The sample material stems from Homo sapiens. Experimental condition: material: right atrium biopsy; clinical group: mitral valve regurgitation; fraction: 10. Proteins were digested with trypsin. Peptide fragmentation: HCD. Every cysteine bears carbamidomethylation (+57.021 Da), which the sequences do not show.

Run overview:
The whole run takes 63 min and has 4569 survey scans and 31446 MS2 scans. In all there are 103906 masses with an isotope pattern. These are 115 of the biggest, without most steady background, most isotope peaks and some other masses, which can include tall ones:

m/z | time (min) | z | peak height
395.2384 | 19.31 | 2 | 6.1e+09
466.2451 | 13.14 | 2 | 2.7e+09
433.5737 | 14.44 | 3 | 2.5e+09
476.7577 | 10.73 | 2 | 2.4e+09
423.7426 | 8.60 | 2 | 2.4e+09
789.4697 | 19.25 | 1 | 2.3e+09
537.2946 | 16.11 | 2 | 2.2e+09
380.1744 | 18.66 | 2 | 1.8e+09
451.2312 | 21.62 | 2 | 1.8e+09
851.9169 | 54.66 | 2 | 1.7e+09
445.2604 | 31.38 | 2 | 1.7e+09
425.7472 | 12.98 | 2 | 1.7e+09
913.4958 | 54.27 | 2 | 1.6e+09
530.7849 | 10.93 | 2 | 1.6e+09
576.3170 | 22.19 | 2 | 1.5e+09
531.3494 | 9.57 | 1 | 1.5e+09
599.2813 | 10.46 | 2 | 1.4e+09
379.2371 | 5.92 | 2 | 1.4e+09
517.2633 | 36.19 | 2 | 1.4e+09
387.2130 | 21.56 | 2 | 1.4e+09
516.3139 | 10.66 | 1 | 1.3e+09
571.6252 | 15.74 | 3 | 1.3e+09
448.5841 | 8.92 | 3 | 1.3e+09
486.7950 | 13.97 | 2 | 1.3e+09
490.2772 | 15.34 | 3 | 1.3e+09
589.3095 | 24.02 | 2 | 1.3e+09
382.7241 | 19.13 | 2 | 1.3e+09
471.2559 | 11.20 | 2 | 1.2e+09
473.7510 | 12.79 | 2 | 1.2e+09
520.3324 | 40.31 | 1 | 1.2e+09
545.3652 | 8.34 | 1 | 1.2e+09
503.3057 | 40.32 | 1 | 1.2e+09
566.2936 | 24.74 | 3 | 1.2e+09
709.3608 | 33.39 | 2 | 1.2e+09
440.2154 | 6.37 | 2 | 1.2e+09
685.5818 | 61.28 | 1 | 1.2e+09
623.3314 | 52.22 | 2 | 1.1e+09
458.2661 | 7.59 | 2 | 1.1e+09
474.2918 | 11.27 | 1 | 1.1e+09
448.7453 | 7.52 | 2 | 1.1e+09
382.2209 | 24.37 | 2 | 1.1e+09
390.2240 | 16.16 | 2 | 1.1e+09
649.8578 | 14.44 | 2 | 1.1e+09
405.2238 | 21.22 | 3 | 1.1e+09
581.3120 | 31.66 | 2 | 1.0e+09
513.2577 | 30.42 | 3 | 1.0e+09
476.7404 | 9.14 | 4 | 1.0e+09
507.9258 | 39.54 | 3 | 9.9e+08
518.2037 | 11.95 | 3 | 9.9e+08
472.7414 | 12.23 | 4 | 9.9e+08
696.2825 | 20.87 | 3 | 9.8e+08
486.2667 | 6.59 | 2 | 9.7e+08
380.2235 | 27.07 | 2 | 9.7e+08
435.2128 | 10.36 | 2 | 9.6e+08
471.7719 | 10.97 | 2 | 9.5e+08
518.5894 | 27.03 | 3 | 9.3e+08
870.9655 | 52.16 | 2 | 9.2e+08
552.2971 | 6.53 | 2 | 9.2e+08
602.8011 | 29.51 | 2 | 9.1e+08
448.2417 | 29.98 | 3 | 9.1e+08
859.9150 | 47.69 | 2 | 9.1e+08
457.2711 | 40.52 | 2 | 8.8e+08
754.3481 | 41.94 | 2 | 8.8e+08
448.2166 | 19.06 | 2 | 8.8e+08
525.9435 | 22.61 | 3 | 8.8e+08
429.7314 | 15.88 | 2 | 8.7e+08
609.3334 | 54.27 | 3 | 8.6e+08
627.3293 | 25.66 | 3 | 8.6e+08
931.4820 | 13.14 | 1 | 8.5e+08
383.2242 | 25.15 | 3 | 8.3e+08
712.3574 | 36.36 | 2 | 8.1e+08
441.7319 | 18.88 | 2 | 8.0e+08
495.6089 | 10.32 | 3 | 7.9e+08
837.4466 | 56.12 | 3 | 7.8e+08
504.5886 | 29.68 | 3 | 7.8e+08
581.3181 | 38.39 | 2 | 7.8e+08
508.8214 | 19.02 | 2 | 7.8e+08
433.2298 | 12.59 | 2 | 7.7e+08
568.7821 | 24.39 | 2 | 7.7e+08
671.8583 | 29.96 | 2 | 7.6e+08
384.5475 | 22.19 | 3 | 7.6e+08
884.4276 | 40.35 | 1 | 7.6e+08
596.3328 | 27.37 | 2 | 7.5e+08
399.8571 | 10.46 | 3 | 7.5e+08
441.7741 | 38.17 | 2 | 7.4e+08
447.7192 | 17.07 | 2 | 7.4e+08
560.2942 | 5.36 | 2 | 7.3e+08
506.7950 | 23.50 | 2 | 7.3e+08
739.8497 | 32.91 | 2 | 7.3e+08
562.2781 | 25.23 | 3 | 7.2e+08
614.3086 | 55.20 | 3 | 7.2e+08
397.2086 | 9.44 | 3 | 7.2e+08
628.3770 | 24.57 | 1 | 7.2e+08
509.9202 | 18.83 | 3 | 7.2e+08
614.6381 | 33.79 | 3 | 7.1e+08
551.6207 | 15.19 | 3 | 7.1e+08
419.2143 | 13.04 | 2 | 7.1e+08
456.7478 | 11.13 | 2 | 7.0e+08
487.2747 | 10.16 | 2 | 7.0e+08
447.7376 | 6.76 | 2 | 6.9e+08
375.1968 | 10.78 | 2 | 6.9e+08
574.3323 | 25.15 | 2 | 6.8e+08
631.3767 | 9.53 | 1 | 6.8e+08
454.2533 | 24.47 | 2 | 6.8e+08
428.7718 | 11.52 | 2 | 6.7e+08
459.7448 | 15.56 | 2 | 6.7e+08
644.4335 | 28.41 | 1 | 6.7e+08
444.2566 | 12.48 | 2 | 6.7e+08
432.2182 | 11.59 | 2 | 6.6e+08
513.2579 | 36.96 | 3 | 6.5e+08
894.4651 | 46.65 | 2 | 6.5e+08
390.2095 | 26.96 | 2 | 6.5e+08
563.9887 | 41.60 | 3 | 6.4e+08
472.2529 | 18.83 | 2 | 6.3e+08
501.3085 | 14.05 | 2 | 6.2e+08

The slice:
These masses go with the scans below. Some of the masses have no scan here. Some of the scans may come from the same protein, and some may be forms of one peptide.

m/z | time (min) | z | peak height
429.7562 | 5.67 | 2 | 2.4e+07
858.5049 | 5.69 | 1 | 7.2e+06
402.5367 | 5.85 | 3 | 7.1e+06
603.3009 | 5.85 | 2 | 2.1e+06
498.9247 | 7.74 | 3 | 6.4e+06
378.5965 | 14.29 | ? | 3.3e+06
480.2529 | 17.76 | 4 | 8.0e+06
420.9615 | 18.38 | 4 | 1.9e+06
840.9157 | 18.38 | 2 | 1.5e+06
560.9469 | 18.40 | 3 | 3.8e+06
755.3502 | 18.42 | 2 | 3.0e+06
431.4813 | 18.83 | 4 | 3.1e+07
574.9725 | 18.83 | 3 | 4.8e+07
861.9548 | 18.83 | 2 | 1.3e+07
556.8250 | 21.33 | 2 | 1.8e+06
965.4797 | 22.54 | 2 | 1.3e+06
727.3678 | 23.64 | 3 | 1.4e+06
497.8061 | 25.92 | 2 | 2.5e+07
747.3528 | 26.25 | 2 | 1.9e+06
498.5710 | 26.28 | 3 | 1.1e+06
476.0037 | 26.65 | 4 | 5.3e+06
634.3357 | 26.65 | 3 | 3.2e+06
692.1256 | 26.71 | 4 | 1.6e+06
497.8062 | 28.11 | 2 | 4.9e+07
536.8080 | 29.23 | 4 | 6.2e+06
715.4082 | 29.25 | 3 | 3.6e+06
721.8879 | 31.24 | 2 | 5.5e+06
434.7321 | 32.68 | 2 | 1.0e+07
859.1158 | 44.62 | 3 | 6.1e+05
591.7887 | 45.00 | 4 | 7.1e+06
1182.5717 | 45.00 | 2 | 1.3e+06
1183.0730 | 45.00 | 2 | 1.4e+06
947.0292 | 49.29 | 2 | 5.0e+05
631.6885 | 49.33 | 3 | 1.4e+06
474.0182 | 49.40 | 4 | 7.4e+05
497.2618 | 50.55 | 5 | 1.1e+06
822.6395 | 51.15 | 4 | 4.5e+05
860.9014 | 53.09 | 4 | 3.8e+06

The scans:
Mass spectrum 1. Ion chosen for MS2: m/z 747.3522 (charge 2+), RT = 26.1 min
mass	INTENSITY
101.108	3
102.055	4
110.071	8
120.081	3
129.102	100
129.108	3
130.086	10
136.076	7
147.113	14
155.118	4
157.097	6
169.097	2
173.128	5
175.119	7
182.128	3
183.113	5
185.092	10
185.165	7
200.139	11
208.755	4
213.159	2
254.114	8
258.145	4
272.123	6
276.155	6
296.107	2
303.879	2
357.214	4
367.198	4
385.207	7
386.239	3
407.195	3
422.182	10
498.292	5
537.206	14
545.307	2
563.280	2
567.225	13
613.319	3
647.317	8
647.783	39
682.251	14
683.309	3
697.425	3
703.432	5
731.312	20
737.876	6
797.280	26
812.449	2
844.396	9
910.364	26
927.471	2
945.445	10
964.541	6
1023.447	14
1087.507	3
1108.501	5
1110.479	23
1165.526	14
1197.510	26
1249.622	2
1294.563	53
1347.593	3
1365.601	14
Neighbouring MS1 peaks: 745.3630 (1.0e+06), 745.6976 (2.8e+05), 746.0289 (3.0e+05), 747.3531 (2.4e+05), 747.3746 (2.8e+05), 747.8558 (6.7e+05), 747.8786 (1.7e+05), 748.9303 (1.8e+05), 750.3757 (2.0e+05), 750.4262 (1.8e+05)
Peptide call: KAPSSLIDDCMEK
Estimated probability: 0.99
Next best: nothing close
Source protein: TBC1 domain family member 4 (TBC1D4, O60343)
What each peak is: {"101.108": "a1", "102.055": "imm. E", "129.102": "y1-H2O", "130.086": "y1-NH3", "147.113": "y1", "157.097": "int. PS-CO", "169.097": "int. AP", "182.128": "b2-H2O", "183.113": "b2-NH3", "185.092": "int. PS", "200.139": "b2", "254.114": "int. PSS-H2O", "258.145": "y2-H2O", "272.123": "int. PSS", "276.155": "y2", "367.198": "b4-NH3", "385.207": "int. PSSL", "407.195": "y3", "498.292": "int. PSSLI", "567.225": "y4", "613.319": "int. PSSLID", "647.783": "y11++", "682.251": "y5", "683.309": "y12++", "697.425": "b7", "797.280": "y6", "812.449": "b8", "910.364": "y7", "927.471": "b9", "1023.447": "y8", "1087.507": "b10", "1110.479": "y9", "1197.510": "y10", "1294.563": "y11", "1347.593": "b12", "1365.601": "y12"}

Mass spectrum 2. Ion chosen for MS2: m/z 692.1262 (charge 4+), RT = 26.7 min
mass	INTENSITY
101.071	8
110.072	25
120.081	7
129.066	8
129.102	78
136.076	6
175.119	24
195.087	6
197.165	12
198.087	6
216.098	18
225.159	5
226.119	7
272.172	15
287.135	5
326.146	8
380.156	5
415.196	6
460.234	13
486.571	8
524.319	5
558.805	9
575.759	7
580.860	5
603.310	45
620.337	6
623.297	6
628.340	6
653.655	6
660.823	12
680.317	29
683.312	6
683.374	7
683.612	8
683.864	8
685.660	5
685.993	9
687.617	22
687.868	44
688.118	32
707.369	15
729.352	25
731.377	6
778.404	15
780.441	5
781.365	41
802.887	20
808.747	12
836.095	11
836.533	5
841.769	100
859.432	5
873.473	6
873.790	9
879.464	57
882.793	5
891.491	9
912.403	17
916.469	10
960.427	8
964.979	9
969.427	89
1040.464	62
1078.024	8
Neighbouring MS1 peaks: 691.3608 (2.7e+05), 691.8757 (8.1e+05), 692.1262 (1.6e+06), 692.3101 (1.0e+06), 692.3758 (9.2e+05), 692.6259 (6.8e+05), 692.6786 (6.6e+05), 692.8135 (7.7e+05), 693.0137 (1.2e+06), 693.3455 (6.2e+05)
Peptide call: KIVIRPEPNLFHDGREHSVHVER with an M+1 precursor
Estimated probability: 0.99
Next best: nothing close
Source protein: Laminin subunit alpha-2 (LAMA2, P24043)
What each peak is: {"110.072": "imm. H", "120.081": "imm. F", "175.119": "y1", "225.159": "b2-NH3", "287.135": "y2-NH3", "486.571": "y12+++", "524.319": "b9++", "580.860": "b10++", "603.310": "y10++", "660.823": "y11++", "687.617": "precursor-NH3++++", "687.868": "precursor-NH3++++ isotope", "688.118": "precursor-NH3++++ 2nd isotope", "729.352": "y12++", "780.441": "b13++", "802.887": "y13++", "808.747": "y20+++", "836.533": "b7", "841.769": "y21+++", "859.432": "y14++", "879.464": "y22+++", "964.979": "y16++", "1078.024": "y18++"}

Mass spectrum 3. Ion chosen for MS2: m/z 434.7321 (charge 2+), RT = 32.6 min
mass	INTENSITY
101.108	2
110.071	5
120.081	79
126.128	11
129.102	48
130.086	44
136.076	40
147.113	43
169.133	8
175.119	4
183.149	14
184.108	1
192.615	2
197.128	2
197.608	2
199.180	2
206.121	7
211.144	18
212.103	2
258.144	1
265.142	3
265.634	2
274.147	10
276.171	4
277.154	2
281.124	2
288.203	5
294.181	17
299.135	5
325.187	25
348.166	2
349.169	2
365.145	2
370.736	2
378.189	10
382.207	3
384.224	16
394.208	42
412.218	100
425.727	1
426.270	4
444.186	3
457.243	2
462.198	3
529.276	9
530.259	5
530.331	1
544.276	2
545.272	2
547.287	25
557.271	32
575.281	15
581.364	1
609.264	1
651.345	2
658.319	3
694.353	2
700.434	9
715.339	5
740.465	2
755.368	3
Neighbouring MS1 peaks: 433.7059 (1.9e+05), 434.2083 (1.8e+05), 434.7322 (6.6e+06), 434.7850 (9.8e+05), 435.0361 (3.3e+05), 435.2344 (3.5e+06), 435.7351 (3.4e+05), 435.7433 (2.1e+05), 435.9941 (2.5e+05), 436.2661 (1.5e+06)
Peptide call: EKM(ox)GIFK
Estimated probability: 0.60
Next best: nothing close
What each peak is: {"101.108": "imm. K", "120.081": "imm. F", "129.102": "y1-H2O", "130.086": "y1-NH3", "147.113": "y1", "258.144": "b2", "276.171": "y2-H2O", "277.154": "y2-NH3", "294.181": "y2", "425.727": "precursor-H2O++", "444.186": "b4-H2O", "462.198": "b4", "547.287": "a5", "557.271": "b5-H2O", "575.281": "b5"}

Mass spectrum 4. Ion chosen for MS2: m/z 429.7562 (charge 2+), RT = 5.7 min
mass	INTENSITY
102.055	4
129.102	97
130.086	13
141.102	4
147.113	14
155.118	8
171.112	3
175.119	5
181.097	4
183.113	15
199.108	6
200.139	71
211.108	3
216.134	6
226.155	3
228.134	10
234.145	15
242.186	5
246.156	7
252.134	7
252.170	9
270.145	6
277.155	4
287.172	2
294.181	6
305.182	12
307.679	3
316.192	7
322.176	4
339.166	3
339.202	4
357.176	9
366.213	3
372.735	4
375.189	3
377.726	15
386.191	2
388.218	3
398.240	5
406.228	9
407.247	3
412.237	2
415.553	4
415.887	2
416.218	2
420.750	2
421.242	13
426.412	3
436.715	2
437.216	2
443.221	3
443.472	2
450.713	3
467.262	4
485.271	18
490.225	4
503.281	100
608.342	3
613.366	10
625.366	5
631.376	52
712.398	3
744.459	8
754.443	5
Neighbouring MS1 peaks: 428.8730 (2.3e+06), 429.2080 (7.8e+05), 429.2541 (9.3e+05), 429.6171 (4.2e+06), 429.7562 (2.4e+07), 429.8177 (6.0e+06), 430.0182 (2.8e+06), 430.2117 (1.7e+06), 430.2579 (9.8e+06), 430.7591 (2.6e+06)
Peptide call: NLKPTASK
Estimated probability: 0.99
Next best: nothing close
Source protein: PDZ and LIM domain protein 4 (PDLIM4, P50479)
What each peak is: {"129.102": "y1-H2O", "130.086": "y1-NH3", "147.113": "y1", "171.112": "int. PT-CO", "181.097": "int. PT-H2O", "199.108": "int. PT", "200.139": "a2", "211.108": "b2-NH3", "216.134": "y2-H2O", "226.155": "int. KP", "228.134": "b2", "234.145": "y2", "242.186": "int. LK", "252.134": "int. PTA-H2O", "270.145": "int. PTA", "287.172": "y3-H2O", "305.182": "y3", "307.679": "y6-NH3++", "316.192": "y6++", "339.202": "b3-NH3", "357.176": "int. PTAS", "372.735": "y7++", "388.218": "y4-H2O", "398.240": "int. KPTA", "406.228": "y4", "420.750": "precursor-H2O++", "421.242": "precursor-NH3++", "485.271": "y5-H2O", "503.281": "y5", "608.342": "b6-NH3", "613.366": "y6-H2O", "625.366": "b6", "631.376": "y6", "712.398": "b7", "744.459": "y7"}

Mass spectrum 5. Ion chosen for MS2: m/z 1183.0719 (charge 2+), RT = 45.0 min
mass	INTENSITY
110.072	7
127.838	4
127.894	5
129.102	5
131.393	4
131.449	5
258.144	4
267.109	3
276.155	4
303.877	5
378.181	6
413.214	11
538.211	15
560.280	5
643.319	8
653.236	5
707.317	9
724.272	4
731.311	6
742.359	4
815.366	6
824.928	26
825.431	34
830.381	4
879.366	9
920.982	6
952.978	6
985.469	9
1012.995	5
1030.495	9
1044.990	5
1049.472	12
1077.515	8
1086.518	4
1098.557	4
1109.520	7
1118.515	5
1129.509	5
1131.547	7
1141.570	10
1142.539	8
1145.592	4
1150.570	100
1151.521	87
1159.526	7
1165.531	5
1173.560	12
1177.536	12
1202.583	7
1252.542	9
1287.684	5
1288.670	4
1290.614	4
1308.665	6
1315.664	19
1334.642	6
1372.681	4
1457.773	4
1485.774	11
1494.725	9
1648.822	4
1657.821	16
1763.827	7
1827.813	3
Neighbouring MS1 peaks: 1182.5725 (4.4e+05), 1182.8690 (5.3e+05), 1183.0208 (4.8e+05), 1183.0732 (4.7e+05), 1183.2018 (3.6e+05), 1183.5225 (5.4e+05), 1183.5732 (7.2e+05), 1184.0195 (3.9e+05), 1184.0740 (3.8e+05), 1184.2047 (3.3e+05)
Peptide call: ALCDRDVTVTAIGIGDM(ox)FHEK with an M+1 precursor
Estimated probability: 0.99
Next best: nothing close
Source protein: Collagen alpha-2(VI) chain (COL6A2, P12110)
What each peak is: {"110.072": "imm. H", "129.102": "y1-H2O", "258.144": "y2-H2O", "276.155": "y2", "413.214": "y3", "560.280": "y4", "643.319": "y5-CH4SO", "707.317": "y5", "731.311": "b6", "815.366": "y7-CH4SO", "830.381": "b7", "879.366": "y7", "920.982": "y17-CH4SO++", "952.978": "y17++", "985.469": "y9-CH4SO", "1030.495": "b9", "1044.990": "b19++", "1049.472": "y9", "1098.557": "y10-CH4SO", "1109.520": "b20++", "1131.547": "b10", "1150.570": "precursor-CH4SO++", "1173.560": "precursor-H2O++", "1202.583": "b11", "1315.664": "b12", "1334.642": "y12", "1372.681": "b13", "1457.773": "a14", "1485.774": "b14", "1657.821": "b16"}

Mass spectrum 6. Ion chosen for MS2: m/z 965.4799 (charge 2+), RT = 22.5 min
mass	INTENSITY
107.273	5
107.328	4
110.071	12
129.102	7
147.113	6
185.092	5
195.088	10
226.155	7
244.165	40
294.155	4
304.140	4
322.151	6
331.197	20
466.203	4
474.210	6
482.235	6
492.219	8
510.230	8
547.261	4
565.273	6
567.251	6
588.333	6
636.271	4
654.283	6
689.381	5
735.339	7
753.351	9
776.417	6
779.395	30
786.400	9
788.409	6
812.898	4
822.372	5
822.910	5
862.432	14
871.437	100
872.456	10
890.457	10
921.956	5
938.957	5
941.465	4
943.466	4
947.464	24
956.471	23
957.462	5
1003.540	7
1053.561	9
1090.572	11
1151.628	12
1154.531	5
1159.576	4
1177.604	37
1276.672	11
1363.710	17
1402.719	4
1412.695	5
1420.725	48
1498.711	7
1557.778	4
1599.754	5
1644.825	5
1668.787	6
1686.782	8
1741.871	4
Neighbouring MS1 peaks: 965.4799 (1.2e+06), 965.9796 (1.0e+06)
Peptide call: STPSHGSVSSLNSTGSLSPK
Estimated probability: 0.99
Next best: nothing close
Source protein: Epidermal growth factor receptor substrate 15-like 1 (EPS15L1, Q9UBC2)
What each peak is: {"110.071": "imm. H", "129.102": "y1-H2O", "147.113": "y1", "185.092": "int. PS", "195.088": "int. HG", "226.155": "y2-H2O", "244.165": "y2", "304.140": "int. PSH-H2O", "322.151": "int. PSH", "331.197": "y3", "466.203": "int. PSHGS", "482.235": "a5", "492.219": "b5-H2O", "510.230": "b5", "565.273": "int. PSHGSV", "567.251": "b6", "588.333": "y6", "636.271": "b7-H2O", "654.283": "b7", "689.381": "y7", "735.339": "b8-H2O", "753.351": "b8", "776.417": "y8", "779.395": "y16++", "822.372": "b9-H2O", "822.910": "y17++", "862.432": "y18-H2O++", "871.437": "y18++", "890.457": "y9", "921.956": "y19++", "956.471": "precursor-H2O++", "1003.540": "y10", "1090.572": "y11", "1154.531": "b12", "1177.604": "y12", "1276.672": "y13", "1363.710": "y14", "1402.719": "y15-H2O", "1420.725": "y15", "1557.778": "y16", "1599.754": "b17", "1644.825": "y17", "1668.787": "b18-H2O", "1686.782": "b18", "1741.871": "y18"}

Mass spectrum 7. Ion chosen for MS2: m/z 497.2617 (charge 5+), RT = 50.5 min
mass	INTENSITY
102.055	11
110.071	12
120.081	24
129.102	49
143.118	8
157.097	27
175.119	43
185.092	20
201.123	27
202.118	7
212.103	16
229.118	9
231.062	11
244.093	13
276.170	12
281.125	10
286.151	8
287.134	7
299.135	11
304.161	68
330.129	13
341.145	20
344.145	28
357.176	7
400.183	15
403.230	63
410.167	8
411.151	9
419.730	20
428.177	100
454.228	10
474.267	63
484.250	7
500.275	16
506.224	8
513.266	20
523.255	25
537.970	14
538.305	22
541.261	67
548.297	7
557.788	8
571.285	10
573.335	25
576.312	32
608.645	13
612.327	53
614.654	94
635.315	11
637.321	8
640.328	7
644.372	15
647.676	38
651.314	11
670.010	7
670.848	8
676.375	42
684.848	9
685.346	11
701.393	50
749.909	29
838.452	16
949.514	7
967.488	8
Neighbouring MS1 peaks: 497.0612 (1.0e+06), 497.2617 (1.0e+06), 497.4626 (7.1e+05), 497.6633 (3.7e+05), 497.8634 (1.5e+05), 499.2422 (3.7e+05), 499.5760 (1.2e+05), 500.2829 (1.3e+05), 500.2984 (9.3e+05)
Peptide call: SPNELVDDLFKGAKEHGAVAVER with an M+1 precursor
Estimated probability: 0.99
Next best: nothing close
Source protein: NSFL1 cofactor p47 (NSFL1C, Q9UNZ2)
What each peak is: {"102.055": "imm. E", "110.071": "imm. H", "120.081": "imm. F", "157.097": "a2", "175.119": "y1", "185.092": "b2", "201.123": "int. DL-CO", "202.118": "y3++", "212.103": "int. PN", "229.118": "int. DL", "231.062": "int. DD", "244.093": "int. NE", "276.170": "int. FK", "281.125": "b3-H2O", "286.151": "y2-H2O", "287.134": "y2-NH3", "299.135": "b3", "304.161": "y2", "330.129": "int. VDD", "341.145": "int. PNE", "344.145": "int. DDL", "357.176": "int. NEL", "400.183": "a4", "403.230": "y3", "410.167": "b4-H2O", "411.151": "b4-NH3", "419.730": "y8++", "428.177": "b4", "454.228": "int. PNEL", "474.267": "y4", "484.250": "y9++", "500.275": "y14+++", "513.266": "a5", "523.255": "b5-H2O", "537.970": "y15+++", "538.305": "y15+++ isotope", "541.261": "b5", "548.297": "y10++", "573.335": "y5", "576.312": "y16+++", "612.327": "y12++", "614.654": "y17+++", "640.328": "b6", "644.372": "y6", "647.676": "y18+++", "670.010": "b19+++", "676.375": "y13++", "684.848": "b13-H2O++", "685.346": "b13-H2O++ isotope", "701.393": "y7", "749.909": "y14++", "838.452": "y8", "967.488": "y9"}

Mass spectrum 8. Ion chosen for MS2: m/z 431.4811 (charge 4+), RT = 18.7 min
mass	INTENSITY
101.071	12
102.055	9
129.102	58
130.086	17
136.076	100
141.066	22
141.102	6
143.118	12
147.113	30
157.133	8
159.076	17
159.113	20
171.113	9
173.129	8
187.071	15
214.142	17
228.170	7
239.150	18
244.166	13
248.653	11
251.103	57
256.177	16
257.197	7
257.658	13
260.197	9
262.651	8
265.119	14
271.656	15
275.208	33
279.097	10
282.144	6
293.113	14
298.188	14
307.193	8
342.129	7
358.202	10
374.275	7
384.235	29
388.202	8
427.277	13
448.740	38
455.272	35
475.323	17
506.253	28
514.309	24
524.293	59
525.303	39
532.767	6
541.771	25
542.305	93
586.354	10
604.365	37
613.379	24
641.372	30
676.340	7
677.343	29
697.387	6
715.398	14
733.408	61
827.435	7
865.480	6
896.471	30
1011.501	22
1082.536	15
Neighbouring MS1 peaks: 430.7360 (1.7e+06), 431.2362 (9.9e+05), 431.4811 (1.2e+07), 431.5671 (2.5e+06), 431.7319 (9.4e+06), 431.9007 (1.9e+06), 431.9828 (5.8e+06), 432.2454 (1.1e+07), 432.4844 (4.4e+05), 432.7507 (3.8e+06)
Peptide call: VRQASVADYEETVKK
Estimated probability: 0.99
Next best: nothing close
Source protein: Alpha-aminoadipic semialdehyde dehydrogenase (ALDH7A1, P49419)
What each peak is: {"101.071": "imm. Q", "102.055": "imm. E", "129.102": "y1-H2O", "130.086": "y1-NH3", "136.076": "imm. Y", "141.066": "int. AS-H2O", "143.118": "int. VA-CO", "147.113": "y1", "159.076": "int. AS", "159.113": "y4+++", "171.113": "int. VA", "187.071": "int. AD", "228.170": "int. VK", "239.150": "b2-NH3", "251.103": "int. DY-CO", "256.177": "b2", "257.197": "y2-H2O", "262.651": "b5-H2O++", "265.119": "int. YE-CO", "271.656": "b5++", "275.208": "y2", "279.097": "int. DY", "293.113": "int. YE", "358.202": "y6-H2O++", "374.275": "y3", "384.235": "b3", "427.277": "a4", "448.740": "y7++", "455.272": "b4", "475.323": "y4", "506.253": "y8++", "514.309": "a5", "524.293": "b5-H2O", "532.767": "y9-H2O++", "541.771": "y9++", "542.305": "b5", "586.354": "y5-H2O", "604.365": "y5", "613.379": "a6", "641.372": "b6", "715.398": "y6-H2O", "733.408": "y6", "827.435": "b8", "896.471": "y7", "1011.501": "y8", "1082.536": "y9"}

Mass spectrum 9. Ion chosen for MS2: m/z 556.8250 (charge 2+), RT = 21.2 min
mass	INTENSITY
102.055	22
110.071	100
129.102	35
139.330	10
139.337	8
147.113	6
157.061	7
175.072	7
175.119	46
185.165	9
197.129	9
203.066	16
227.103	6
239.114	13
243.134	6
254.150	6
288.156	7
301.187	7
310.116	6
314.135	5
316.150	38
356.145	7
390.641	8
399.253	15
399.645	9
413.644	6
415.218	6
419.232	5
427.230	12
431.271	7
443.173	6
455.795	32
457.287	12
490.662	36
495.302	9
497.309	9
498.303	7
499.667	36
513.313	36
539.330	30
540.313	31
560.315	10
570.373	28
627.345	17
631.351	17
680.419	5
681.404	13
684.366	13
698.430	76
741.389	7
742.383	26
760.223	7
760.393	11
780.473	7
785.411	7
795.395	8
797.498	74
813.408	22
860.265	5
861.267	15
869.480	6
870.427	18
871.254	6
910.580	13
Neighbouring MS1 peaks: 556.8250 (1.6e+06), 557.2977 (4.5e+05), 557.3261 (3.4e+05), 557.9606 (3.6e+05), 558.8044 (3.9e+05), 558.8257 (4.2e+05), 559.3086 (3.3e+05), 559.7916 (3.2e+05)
Peptide call: SDIVQLRGPK
Estimated probability: 0.99
Next best: nothing close
Source protein: Vigilin (HDLBP, Q00341)
What each peak is: {"129.102": "y1-H2O", "147.113": "y1", "175.072": "a2", "203.066": "b2", "288.156": "a3", "301.187": "y3", "316.150": "b3", "399.253": "y7++", "415.218": "b4", "455.795": "y8++", "457.287": "y4", "513.313": "y9++", "570.373": "y5", "681.404": "y6-NH3", "698.430": "y6", "780.473": "y7-NH3", "797.498": "y7", "869.480": "b8", "910.580": "y8"}

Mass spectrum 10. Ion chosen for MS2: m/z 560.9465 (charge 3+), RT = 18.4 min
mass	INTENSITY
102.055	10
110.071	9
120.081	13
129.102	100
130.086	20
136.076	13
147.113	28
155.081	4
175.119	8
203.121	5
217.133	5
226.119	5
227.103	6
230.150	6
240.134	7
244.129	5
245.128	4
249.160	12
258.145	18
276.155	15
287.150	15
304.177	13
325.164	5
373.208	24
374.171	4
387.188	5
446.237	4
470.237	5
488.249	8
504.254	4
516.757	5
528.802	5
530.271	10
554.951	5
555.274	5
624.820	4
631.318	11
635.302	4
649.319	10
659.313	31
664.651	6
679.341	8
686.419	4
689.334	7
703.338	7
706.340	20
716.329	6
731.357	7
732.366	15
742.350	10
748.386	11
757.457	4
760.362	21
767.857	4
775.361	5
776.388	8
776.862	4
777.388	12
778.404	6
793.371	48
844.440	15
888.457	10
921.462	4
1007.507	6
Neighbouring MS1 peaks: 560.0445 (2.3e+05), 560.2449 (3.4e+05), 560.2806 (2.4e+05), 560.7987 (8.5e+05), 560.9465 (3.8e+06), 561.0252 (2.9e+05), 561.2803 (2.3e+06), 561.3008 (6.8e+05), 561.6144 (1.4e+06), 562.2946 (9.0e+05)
Peptide call: FRPEETKSGPFEEK
Estimated probability: 0.99
Next best: nothing close
Source protein: Large ribosomal subunit protein uL2m (MRPL2, Q5T653)
What each peak is: {"102.055": "imm. E", "120.081": "imm. F", "129.102": "y1-H2O", "130.086": "y1-NH3", "147.113": "y1", "155.081": "int. GP", "217.133": "int. PF-CO", "227.103": "int. PE", "230.150": "int. TK", "245.128": "int. PF", "258.145": "y2-H2O", "276.155": "y2", "287.150": "b2-NH3", "304.177": "b2", "325.164": "y5++", "374.171": "int. PFE", "387.188": "y3-H2O", "488.249": "b8++", "516.757": "b9++", "530.271": "b4", "555.274": "precursor-NH3+++", "631.318": "a5", "649.319": "y5", "659.313": "b5", "689.334": "y12++", "703.338": "b12++", "706.340": "y6", "732.366": "a6", "742.350": "b6-H2O", "760.362": "b6", "767.857": "b13++", "775.361": "y7-H2O", "793.371": "y7", "888.457": "b7", "921.462": "y8"}
Further peaks fit a co-eluting peptide: LYDKIDPEK, charge 2, m/z 560.80; its peaks: y3 373.208, b6 748.386, y7 844.440, y8 1007.507

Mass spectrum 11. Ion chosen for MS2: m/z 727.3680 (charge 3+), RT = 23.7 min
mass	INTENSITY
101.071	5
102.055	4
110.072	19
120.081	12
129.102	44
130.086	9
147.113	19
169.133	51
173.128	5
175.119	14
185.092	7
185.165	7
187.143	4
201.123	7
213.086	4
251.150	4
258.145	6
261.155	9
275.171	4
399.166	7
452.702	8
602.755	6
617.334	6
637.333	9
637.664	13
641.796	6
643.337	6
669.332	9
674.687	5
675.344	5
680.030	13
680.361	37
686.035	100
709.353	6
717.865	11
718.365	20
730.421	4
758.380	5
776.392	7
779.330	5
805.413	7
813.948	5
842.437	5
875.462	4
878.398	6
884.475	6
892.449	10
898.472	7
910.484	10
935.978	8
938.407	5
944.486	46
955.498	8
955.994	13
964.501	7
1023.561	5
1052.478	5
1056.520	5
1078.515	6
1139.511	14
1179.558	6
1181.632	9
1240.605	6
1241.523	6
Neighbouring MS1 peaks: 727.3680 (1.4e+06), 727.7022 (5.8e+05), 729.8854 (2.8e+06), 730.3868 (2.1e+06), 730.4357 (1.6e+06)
Peptide call: unidentified

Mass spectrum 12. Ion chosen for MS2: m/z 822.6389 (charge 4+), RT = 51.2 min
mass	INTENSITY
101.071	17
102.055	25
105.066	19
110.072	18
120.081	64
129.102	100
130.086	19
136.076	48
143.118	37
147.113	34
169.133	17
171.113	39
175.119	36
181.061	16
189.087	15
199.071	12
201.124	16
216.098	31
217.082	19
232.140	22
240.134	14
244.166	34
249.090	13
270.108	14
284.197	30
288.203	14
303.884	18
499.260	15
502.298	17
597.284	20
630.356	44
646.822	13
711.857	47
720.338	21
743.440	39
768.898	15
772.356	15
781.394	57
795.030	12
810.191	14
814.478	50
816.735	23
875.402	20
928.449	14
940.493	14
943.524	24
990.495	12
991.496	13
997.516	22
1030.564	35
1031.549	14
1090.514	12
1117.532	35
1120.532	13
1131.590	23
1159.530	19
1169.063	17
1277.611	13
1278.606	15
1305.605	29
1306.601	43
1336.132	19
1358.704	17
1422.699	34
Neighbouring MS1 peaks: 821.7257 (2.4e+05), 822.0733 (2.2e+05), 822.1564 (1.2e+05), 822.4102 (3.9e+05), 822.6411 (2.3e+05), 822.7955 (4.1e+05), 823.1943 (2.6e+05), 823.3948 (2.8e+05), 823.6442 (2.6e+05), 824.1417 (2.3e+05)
Peptide call: AVLASM(ox)DNENMHTPDIGGQGTTSEAIQDVIR with an M+1 precursor
Estimated probability: 0.45
Next best: AVLASMDNENM(ox)HTPDIGGQGTTSEAIQDVIR with an M+1 precursor 0.35
Source protein: Isocitrate dehydrogenase [NAD] subunit gamma, mitochondrial (IDH3G, P51553)
What each peak is for the first candidate: {"101.071": "imm. Q", "102.055": "imm. E", "110.072": "imm. H", "143.118": "a2", "171.113": "b2", "175.119": "y1", "284.197": "b3", "288.203": "y2", "502.298": "y4", "630.356": "y5", "743.440": "y6", "814.478": "y7", "943.524": "y8"}

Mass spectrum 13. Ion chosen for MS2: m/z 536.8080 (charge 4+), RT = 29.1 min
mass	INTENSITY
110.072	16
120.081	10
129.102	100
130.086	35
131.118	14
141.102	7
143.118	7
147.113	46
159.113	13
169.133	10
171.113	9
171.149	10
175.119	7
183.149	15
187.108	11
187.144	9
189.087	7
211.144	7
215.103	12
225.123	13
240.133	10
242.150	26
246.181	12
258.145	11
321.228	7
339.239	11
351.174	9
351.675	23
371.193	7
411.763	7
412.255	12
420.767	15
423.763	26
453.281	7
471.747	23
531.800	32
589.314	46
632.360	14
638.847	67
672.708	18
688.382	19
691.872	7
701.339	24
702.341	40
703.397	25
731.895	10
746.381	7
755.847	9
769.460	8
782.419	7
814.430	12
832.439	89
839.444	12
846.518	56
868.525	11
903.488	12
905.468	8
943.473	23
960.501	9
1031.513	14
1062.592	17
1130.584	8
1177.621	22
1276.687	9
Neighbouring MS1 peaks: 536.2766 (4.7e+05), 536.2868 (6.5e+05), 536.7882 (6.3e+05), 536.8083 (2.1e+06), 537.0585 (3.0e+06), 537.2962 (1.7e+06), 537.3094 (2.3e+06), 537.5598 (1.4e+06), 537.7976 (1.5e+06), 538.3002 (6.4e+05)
Peptide call: KPLKNTSVVDSEPVRFTVK
Estimated probability: 0.99
Next best: nothing close
Source protein: Nexilin (NEXN, Q0ZGT2)
What each peak is: {"120.081": "imm. F", "129.102": "y1-H2O", "130.086": "y1-NH3", "147.113": "y1", "159.113": "int. SV-CO", "183.149": "int. PL-CO", "187.108": "int. SV", "189.087": "int. TS", "211.144": "int. PL", "215.103": "int. VD", "246.181": "y2", "321.228": "b3-H2O", "339.239": "b3", "423.763": "y7++", "453.281": "int. PLKN", "531.800": "y9++", "589.314": "y10++", "638.847": "y11++", "672.708": "y18+++", "688.382": "y12++", "731.895": "y13++", "769.460": "b7", "782.419": "y14++", "839.444": "y15++", "846.518": "y7", "868.525": "b8", "903.488": "y16++", "1062.592": "y9", "1177.621": "y10", "1276.687": "y11"}

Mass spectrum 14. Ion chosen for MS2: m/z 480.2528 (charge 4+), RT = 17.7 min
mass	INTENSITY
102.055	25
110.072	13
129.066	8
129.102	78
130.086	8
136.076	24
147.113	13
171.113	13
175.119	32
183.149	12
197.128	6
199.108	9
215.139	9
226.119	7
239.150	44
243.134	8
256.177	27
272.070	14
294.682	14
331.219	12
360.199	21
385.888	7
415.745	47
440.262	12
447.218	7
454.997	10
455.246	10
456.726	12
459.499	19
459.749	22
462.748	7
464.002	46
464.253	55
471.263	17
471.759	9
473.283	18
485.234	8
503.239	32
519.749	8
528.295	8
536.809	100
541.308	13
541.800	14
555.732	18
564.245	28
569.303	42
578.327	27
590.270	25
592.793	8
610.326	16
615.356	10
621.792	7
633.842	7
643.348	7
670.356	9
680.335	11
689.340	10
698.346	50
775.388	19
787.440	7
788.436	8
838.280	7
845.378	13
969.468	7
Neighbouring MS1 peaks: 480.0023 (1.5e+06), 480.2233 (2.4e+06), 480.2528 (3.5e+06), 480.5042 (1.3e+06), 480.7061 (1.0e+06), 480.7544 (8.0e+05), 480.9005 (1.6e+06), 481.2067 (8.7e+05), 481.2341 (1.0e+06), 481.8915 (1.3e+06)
Peptide call: VRPSEEM(ox)LELEKERR with an M+1 precursor
Estimated probability: 0.99
Next best: nothing close
Source protein: PALM2-AKAP2 fusion protein (PALM2AKAP2, Q9Y2D5)
What each peak is: {"102.055": "imm. E", "175.119": "y1", "239.150": "b2-NH3", "256.177": "b2", "294.682": "y4++", "331.219": "y2", "415.745": "y6++", "440.262": "b4", "464.002": "precursor-CH4SO++++", "464.253": "precursor-CH4SO++++ isotope", "471.263": "y7-H2O++", "528.295": "y8-NH3++", "536.809": "y8++", "541.308": "a5", "569.303": "b5", "578.327": "y9-CH4SO++", "610.326": "y9++", "670.356": "a6", "680.335": "b6-H2O", "698.346": "b6", "845.378": "b7"}

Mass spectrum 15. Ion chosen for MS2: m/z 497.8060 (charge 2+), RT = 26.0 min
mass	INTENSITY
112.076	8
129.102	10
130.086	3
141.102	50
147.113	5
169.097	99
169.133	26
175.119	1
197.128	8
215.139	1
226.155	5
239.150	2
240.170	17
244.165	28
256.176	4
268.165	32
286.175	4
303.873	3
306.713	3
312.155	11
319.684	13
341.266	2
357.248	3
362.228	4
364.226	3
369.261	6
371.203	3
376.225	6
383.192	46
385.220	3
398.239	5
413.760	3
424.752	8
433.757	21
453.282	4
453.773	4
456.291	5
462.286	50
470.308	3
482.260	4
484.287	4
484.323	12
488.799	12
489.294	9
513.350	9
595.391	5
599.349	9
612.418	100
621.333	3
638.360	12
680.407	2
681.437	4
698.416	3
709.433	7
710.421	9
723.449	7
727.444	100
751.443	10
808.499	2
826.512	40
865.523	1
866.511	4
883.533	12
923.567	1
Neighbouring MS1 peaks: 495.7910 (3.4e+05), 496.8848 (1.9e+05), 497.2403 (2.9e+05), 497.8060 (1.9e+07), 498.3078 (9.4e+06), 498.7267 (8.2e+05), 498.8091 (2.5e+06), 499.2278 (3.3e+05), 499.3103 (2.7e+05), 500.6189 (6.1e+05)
Peptide call: no confident match

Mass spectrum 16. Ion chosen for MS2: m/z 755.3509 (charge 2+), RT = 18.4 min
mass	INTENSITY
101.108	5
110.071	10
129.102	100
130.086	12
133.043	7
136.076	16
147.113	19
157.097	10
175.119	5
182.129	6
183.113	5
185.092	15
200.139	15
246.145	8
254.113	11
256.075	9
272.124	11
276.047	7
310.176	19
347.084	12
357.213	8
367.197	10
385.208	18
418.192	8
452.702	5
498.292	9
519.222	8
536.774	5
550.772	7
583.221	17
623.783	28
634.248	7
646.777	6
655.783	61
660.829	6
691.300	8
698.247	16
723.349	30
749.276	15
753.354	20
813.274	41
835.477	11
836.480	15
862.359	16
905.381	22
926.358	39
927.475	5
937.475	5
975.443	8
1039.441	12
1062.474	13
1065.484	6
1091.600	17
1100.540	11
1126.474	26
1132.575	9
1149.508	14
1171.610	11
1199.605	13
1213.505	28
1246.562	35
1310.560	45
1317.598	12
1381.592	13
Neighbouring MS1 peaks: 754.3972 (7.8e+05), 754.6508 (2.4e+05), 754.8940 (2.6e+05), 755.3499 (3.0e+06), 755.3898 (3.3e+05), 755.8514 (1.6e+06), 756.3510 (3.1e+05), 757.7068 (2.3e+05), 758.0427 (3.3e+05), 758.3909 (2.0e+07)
Compared with scan 1, this peptide measures about 16.00 Da heavier. Shared peaks include scan 1's b2, b9 and y1. Shifted by that mass: that scan's y4 to 583.221, y5 to 698.247, y6 to 813.274, y7 to 926.358, y8 to 1039.441.
Peptide call: KAPSSLIDDCM(ox)EK
Estimated probability: 0.99
Next best: nothing close
Source protein: TBC1 domain family member 4 (TBC1D4, O60343)
What each peak is: {"101.108": "a1", "129.102": "y1-H2O", "130.086": "y1-NH3", "133.043": "imm. C(cam)", "147.113": "y1", "182.129": "b2-H2O", "183.113": "b2-NH3", "200.139": "b2", "254.113": "int. PSS-H2O", "272.124": "int. PSS", "367.197": "b4-NH3", "385.208": "int. PSSL", "498.292": "int. PSSLI", "519.222": "y4-CH4SO", "583.221": "y4", "623.783": "y11-CH4SO++", "634.248": "y5-CH4SO", "646.777": "y11-H2O++", "655.783": "y11++", "691.300": "y12++", "698.247": "y5", "723.349": "precursor-CH4SO++", "749.276": "y6-CH4SO", "813.274": "y6", "862.359": "y7-CH4SO", "926.358": "y7", "927.475": "b9", "975.443": "y8-CH4SO", "1039.441": "y8", "1062.474": "y9-CH4SO", "1126.474": "y9", "1149.508": "y10-CH4SO", "1213.505": "y10", "1246.562": "y11-CH4SO", "1310.560": "y11", "1317.598": "y12-CH4SO", "1381.592": "y12"}

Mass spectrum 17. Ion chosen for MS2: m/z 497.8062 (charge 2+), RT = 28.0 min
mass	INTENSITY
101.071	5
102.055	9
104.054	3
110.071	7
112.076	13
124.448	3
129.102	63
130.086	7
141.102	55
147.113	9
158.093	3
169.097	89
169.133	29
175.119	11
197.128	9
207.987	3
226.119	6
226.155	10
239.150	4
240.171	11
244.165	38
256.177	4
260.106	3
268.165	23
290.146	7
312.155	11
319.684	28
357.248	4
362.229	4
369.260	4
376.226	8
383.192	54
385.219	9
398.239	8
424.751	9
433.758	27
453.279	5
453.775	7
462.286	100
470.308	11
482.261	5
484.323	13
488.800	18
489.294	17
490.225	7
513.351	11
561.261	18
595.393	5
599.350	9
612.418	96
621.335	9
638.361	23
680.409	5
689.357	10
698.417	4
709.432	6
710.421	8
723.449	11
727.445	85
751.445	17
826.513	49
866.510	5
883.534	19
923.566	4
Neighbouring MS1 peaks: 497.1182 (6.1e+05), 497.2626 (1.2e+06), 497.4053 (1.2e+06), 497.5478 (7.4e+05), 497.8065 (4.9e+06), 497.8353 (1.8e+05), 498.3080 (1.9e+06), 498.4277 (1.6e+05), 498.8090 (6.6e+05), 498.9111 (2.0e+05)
Peptide call: KQGINPLPK
Estimated probability: 0.25
Next best: nothing close
What each peak is: {"101.071": "imm. Q", "129.102": "y1-H2O", "130.086": "y1-NH3", "147.113": "y1", "226.155": "y2-H2O", "239.150": "b2-H2O", "244.165": "y2", "319.684": "b6++", "357.248": "y3", "376.226": "b7++", "424.751": "b8++", "433.758": "y8++", "488.800": "precursor-H2O++", "489.294": "precursor-NH3++", "621.335": "b6-NH3", "638.361": "b6", "723.449": "a7", "751.445": "b7", "866.510": "y8"}

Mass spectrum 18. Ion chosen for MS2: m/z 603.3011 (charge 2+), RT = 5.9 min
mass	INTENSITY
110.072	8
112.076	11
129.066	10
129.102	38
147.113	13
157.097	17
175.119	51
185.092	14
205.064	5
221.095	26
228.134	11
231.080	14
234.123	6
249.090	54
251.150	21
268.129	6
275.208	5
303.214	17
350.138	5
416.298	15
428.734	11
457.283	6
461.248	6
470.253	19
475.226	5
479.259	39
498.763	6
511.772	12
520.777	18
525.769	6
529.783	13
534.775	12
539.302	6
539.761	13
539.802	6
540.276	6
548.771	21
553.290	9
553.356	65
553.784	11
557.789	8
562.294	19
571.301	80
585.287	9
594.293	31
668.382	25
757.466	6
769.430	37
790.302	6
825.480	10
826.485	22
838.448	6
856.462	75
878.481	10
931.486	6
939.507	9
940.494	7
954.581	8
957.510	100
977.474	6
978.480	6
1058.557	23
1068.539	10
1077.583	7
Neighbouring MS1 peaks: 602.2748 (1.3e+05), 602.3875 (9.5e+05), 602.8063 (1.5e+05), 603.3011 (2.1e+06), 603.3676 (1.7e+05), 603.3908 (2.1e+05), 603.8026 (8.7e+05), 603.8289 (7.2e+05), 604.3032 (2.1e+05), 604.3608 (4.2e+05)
Peptide call: M(ox)TTSTDHLKR
Estimated probability: 0.99
Next best: nothing close
Source protein: Integrin alpha-1 (ITGA1, P56199)
What each peak is: {"110.072": "imm. H", "175.119": "y1", "185.092": "b2-CH4SO", "221.095": "a2", "231.080": "b2-H2O", "249.090": "b2", "251.150": "int. HL", "303.214": "y2", "350.138": "b3", "416.298": "y3", "428.734": "y7++", "470.253": "y8-H2O++", "479.259": "y8++", "520.777": "y9-H2O++", "529.783": "y9++", "553.356": "y4", "571.301": "precursor-CH4SO++", "594.293": "precursor-H2O++", "668.382": "y5", "769.430": "y6", "790.302": "b7", "838.448": "y7-H2O", "856.462": "y7", "939.507": "y8-H2O", "957.510": "y8", "1058.557": "y9"}

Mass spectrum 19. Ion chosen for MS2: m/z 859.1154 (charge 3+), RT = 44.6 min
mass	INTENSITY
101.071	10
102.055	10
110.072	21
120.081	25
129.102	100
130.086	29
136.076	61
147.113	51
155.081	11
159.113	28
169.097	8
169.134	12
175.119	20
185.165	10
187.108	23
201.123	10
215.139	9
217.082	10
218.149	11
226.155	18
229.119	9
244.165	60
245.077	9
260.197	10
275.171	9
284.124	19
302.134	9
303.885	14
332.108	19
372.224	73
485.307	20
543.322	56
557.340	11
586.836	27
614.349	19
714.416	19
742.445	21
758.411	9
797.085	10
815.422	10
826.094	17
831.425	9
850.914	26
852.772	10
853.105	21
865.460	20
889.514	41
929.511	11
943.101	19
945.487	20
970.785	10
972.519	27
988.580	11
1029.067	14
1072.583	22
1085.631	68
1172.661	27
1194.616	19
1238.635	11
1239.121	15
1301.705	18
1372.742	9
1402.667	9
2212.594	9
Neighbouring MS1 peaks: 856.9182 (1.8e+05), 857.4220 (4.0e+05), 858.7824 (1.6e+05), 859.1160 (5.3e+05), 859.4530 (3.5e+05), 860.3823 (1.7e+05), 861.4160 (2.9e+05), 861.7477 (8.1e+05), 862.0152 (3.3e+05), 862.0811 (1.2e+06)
Peptide call: unassigned

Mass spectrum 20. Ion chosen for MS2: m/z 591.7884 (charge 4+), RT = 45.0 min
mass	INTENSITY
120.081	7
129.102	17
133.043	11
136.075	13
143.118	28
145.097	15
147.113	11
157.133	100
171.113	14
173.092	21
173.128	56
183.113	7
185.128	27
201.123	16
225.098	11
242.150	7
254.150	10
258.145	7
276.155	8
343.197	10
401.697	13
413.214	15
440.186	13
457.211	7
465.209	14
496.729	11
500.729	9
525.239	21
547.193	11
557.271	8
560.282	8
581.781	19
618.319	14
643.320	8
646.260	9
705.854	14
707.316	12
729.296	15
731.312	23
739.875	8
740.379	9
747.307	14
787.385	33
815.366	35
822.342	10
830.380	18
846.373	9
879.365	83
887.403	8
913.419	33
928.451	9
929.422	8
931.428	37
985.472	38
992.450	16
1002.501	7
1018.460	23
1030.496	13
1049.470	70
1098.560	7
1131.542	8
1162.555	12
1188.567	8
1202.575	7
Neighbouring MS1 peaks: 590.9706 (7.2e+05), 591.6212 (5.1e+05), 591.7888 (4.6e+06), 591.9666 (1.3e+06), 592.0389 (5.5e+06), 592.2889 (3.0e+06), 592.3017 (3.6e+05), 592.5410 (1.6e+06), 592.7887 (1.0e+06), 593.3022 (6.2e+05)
Peptide call: ALCDRDVTVTAIGIGDM(ox)FHEK
Estimated probability: 0.99
Next best: nothing close
Source protein: Collagen alpha-2(VI) chain (COL6A2, P12110)
What each peak is: {"120.081": "imm. F", "129.102": "y1-H2O", "133.043": "imm. C(cam)", "143.118": "int. IG-CO", "145.097": "int. TA-CO", "147.113": "y1", "157.133": "a2", "171.113": "int. IG", "173.092": "int. TA", "173.128": "int. VT-CO", "183.113": "int. VT-H2O", "185.128": "b2", "201.123": "int. VT", "242.150": "int. AIG", "258.145": "y2-H2O", "276.155": "y2", "343.197": "int. TAIG", "413.214": "y3", "440.186": "y7++", "457.211": "b8-H2O++", "496.729": "y8++", "525.239": "y9++", "547.193": "int. CDRD", "557.271": "b10-H2O++", "560.282": "y4", "581.781": "y10++", "643.320": "y5-CH4SO", "707.316": "y5", "731.312": "b6", "815.366": "y7-CH4SO", "822.342": "y6", "830.380": "b7", "879.365": "y7", "913.419": "b8-H2O", "928.451": "y8-CH4SO", "931.428": "b8", "985.472": "y9-CH4SO", "992.450": "y8", "1002.501": "a9", "1030.496": "b9", "1049.470": "y9", "1098.560": "y10-CH4SO", "1131.542": "b10", "1162.555": "y10", "1202.575": "b11"}

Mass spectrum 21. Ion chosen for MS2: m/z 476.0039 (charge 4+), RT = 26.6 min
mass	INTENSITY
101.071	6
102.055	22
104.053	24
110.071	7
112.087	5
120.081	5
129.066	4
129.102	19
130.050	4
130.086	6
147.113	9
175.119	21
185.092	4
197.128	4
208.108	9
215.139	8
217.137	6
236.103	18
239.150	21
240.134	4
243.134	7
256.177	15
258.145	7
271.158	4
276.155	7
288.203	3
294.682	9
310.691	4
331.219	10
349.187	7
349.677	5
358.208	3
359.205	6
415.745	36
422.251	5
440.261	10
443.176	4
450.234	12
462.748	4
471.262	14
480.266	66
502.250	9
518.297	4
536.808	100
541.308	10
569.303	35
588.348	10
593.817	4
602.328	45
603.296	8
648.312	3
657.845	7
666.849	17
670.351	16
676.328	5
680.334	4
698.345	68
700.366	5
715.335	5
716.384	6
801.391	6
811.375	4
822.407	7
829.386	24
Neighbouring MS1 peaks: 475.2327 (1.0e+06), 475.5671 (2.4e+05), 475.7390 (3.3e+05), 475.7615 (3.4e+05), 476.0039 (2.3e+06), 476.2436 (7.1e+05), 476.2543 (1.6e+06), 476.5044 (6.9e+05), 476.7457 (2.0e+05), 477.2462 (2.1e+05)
Peptide call: VRPSEEMLELEKERR
Estimated probability: 0.99
Next best: nothing close
Source protein: PALM2-AKAP2 fusion protein (PALM2AKAP2, Q9Y2D5)
What each peak is: {"102.055": "imm. E", "104.053": "imm. M", "112.087": "imm. R-NH3", "120.081": "b2-NH3++", "175.119": "y1", "185.092": "int. PS", "215.139": "int. LE-CO", "239.150": "b2-NH3", "240.134": "int. EK-H2O", "243.134": "int. LE", "256.177": "b2", "258.145": "int. EK", "294.682": "y4++", "331.219": "y2", "349.677": "b6++", "358.208": "y8+++", "359.205": "y5++", "415.745": "y6++", "422.251": "b4-H2O", "440.261": "b4", "443.176": "int. PSEE", "471.262": "y7-H2O++", "480.266": "y7++", "536.808": "y8++", "541.308": "a5", "569.303": "b5", "593.817": "y9-NH3++", "602.328": "y9++", "648.312": "b11-H2O++", "657.845": "y10-H2O++", "666.849": "y10++", "670.351": "a6", "680.334": "b6-H2O", "698.345": "b6", "700.366": "y5-NH3", "801.391": "a7", "811.375": "b7-H2O", "829.386": "b7"}

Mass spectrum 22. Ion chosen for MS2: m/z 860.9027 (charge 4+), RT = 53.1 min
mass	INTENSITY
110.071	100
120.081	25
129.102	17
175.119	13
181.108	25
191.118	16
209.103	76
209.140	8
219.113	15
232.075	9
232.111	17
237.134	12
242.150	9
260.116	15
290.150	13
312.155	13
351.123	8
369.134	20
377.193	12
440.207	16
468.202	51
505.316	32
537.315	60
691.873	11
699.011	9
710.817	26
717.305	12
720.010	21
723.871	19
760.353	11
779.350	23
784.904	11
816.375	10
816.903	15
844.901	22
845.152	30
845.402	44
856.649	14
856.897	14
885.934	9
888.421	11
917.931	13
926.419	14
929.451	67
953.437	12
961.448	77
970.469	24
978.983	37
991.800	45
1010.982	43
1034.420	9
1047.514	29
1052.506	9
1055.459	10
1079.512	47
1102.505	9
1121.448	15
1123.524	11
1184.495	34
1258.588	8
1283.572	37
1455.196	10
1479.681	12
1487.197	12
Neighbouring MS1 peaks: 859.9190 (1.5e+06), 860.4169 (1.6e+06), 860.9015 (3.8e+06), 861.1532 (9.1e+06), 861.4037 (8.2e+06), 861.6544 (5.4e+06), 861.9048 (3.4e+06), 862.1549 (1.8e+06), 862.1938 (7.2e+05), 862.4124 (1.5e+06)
Peptide call: HACVPVDFEEVHVSSN(deam)ADEEDIRNAIM(ox)AIR
Estimated probability: 0.95
Next best: nothing close
Source protein: Isocitrate dehydrogenase [NAD] subunit gamma, mitochondrial (IDH3G, P51553)
What each peak is: {"110.071": "imm. H", "120.081": "imm. F", "175.119": "y1", "181.108": "a2", "209.103": "b2", "209.140": "int. VH-CO", "232.075": "int. AC", "237.134": "int. VH", "312.155": "int. PVD", "351.123": "b3-H2O", "369.134": "b3", "440.207": "a4", "468.202": "b4", "505.316": "y9-CH4SO++", "537.315": "y9++", "691.873": "y12-CH4SO++", "710.817": "b12++", "717.305": "int. PVDFEE", "720.010": "y19+++", "723.871": "y12++", "760.353": "b13++", "779.350": "b7", "784.904": "y14-CH4SO++", "816.903": "y14++", "844.901": "precursor-CH4SO++++", "845.152": "precursor-CH4SO++++ isotope", "845.402": "precursor-CH4SO++++ 2nd isotope", "856.649": "precursor-NH3++++", "856.897": "precursor-NH3++++ isotope", "885.934": "y16-CH4SO++", "917.931": "y16++", "926.419": "b8", "929.451": "y17-CH4SO++", "961.448": "y17++", "978.983": "y18-CH4SO++", "991.800": "y26+++", "1010.982": "y18++", "1047.514": "y19-CH4SO++", "1055.459": "b9", "1079.512": "y19++", "1184.495": "b10", "1283.572": "b11", "1455.196": "y26-CH4SO++", "1487.197": "y26++"}

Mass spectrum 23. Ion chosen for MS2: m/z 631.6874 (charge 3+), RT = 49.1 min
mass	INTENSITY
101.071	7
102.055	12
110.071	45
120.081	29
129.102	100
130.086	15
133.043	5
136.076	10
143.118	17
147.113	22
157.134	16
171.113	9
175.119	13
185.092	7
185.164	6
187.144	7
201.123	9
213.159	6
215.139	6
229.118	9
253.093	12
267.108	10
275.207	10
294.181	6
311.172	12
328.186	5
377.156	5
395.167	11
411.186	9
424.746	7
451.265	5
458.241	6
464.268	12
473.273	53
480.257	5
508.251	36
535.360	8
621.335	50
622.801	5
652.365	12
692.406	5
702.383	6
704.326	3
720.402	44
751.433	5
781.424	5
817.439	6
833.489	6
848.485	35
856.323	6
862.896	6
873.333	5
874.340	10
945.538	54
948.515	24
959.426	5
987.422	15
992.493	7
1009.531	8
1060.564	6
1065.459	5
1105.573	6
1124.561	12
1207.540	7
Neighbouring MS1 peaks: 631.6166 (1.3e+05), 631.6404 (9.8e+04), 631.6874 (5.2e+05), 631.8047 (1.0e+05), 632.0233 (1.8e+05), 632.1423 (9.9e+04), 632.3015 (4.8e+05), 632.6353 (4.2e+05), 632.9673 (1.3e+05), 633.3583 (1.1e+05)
Peptide call: HEQILVLDPPTDLKFK
Estimated probability: 0.99
Next best: nothing close
Source protein: Vesicle-associated membrane protein-associated protein A (VAPA, Q9P0L0)
What each peak is: {"101.071": "imm. Q", "102.055": "imm. E", "110.071": "imm. H", "120.081": "imm. F", "129.102": "y1-H2O", "130.086": "y1-NH3", "147.113": "y1", "185.164": "int. LV-CO", "201.123": "int. LD-CO", "213.159": "int. LV", "229.118": "int. LD", "267.108": "b2", "294.181": "y2", "311.172": "b5++", "328.186": "int. VLD", "377.156": "b3-H2O", "395.167": "b3", "411.186": "int. DPPT", "424.746": "y7++", "464.268": "y8-H2O++", "473.273": "y8++", "480.257": "a4", "508.251": "b4", "535.360": "y4", "621.335": "b5", "652.365": "int. PPTDLK", "692.406": "a6", "702.383": "int. PTDLKF", "720.402": "b6", "751.433": "y6", "833.489": "b7", "848.485": "y7", "945.538": "y8", "948.515": "b8", "1060.564": "y9"}

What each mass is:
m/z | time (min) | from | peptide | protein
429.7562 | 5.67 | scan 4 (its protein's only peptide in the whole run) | NLKPTASK | PDLIM4 (rests on one peptide)
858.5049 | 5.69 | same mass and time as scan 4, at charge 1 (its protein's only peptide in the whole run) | NLKPTASK | PDLIM4 (rests on one peptide)
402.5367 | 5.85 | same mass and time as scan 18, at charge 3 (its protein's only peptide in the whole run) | M(ox)TTSTDHLKR | ITGA1 (rests on one peptide)
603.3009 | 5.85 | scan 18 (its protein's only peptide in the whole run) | M(ox)TTSTDHLKR | ITGA1 (rests on one peptide)
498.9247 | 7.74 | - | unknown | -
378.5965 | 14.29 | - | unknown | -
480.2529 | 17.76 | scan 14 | VRPSEEM(ox)LELEKERR with an M+1 precursor | PALM2AKAP2
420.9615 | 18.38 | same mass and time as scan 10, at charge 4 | FRPEETKSGPFEEK | MRPL2
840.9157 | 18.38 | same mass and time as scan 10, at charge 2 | FRPEETKSGPFEEK | MRPL2
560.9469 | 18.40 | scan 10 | FRPEETKSGPFEEK | MRPL2
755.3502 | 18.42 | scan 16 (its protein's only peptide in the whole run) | KAPSSLIDDCM(ox)EK | TBC1D4 (rests on one peptide)
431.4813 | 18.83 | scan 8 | VRQASVADYEETVKK | ALDH7A1
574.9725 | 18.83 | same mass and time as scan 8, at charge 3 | VRQASVADYEETVKK | ALDH7A1
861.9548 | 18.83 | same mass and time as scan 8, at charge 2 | VRQASVADYEETVKK | ALDH7A1
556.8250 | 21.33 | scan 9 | SDIVQLRGPK | HDLBP
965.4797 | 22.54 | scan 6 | STPSHGSVSSLNSTGSLSPK | EPS15L1
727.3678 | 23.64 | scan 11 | unknown | -
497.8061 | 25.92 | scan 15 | unknown | -
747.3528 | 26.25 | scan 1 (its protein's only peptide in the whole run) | KAPSSLIDDCMEK | TBC1D4 (rests on one peptide)
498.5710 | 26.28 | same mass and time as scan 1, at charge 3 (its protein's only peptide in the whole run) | KAPSSLIDDCMEK | TBC1D4 (rests on one peptide)
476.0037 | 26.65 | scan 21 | VRPSEEMLELEKERR | PALM2AKAP2
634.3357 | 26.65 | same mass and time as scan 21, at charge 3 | VRPSEEMLELEKERR | PALM2AKAP2
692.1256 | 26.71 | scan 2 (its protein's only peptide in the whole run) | KIVIRPEPNLFHDGREHSVHVER with an M+1 precursor | LAMA2 (rests on one peptide)
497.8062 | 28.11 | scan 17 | KQGINPLPK (only a guess) | -
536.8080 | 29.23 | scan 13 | KPLKNTSVVDSEPVRFTVK | NEXN
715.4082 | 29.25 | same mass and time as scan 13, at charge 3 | KPLKNTSVVDSEPVRFTVK | NEXN
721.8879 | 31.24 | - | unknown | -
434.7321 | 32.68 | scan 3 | EKM(ox)GIFK (uncertain) | -
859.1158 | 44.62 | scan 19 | unknown | -
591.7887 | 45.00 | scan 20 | ALCDRDVTVTAIGIGDM(ox)FHEK | COL6A2
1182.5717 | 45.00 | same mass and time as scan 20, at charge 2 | ALCDRDVTVTAIGIGDM(ox)FHEK | COL6A2
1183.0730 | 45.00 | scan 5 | ALCDRDVTVTAIGIGDM(ox)FHEK with an M+1 precursor | COL6A2
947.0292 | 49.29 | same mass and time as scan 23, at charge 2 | HEQILVLDPPTDLKFK | VAPA
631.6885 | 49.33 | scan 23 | HEQILVLDPPTDLKFK | VAPA
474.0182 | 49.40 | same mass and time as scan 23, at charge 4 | HEQILVLDPPTDLKFK | VAPA
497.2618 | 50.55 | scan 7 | SPNELVDDLFKGAKEHGAVAVER with an M+1 precursor | NSFL1C
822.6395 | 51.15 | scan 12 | AVLASM(ox)DNENMHTPDIGGQGTTSEAIQDVIR with an M+1 precursor (site uncertain) | IDH3G
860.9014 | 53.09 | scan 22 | HACVPVDFEEVHVSSN(deam)ADEEDIRNAIM(ox)AIR | IDH3G

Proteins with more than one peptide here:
- Scans 12 and 22: 2 peptides of Isocitrate dehydrogenase [NAD] subunit gamma, mitochondrial (IDH3G, P51553). These scans cover residues 79-108 and 351-381 of its 393 residues.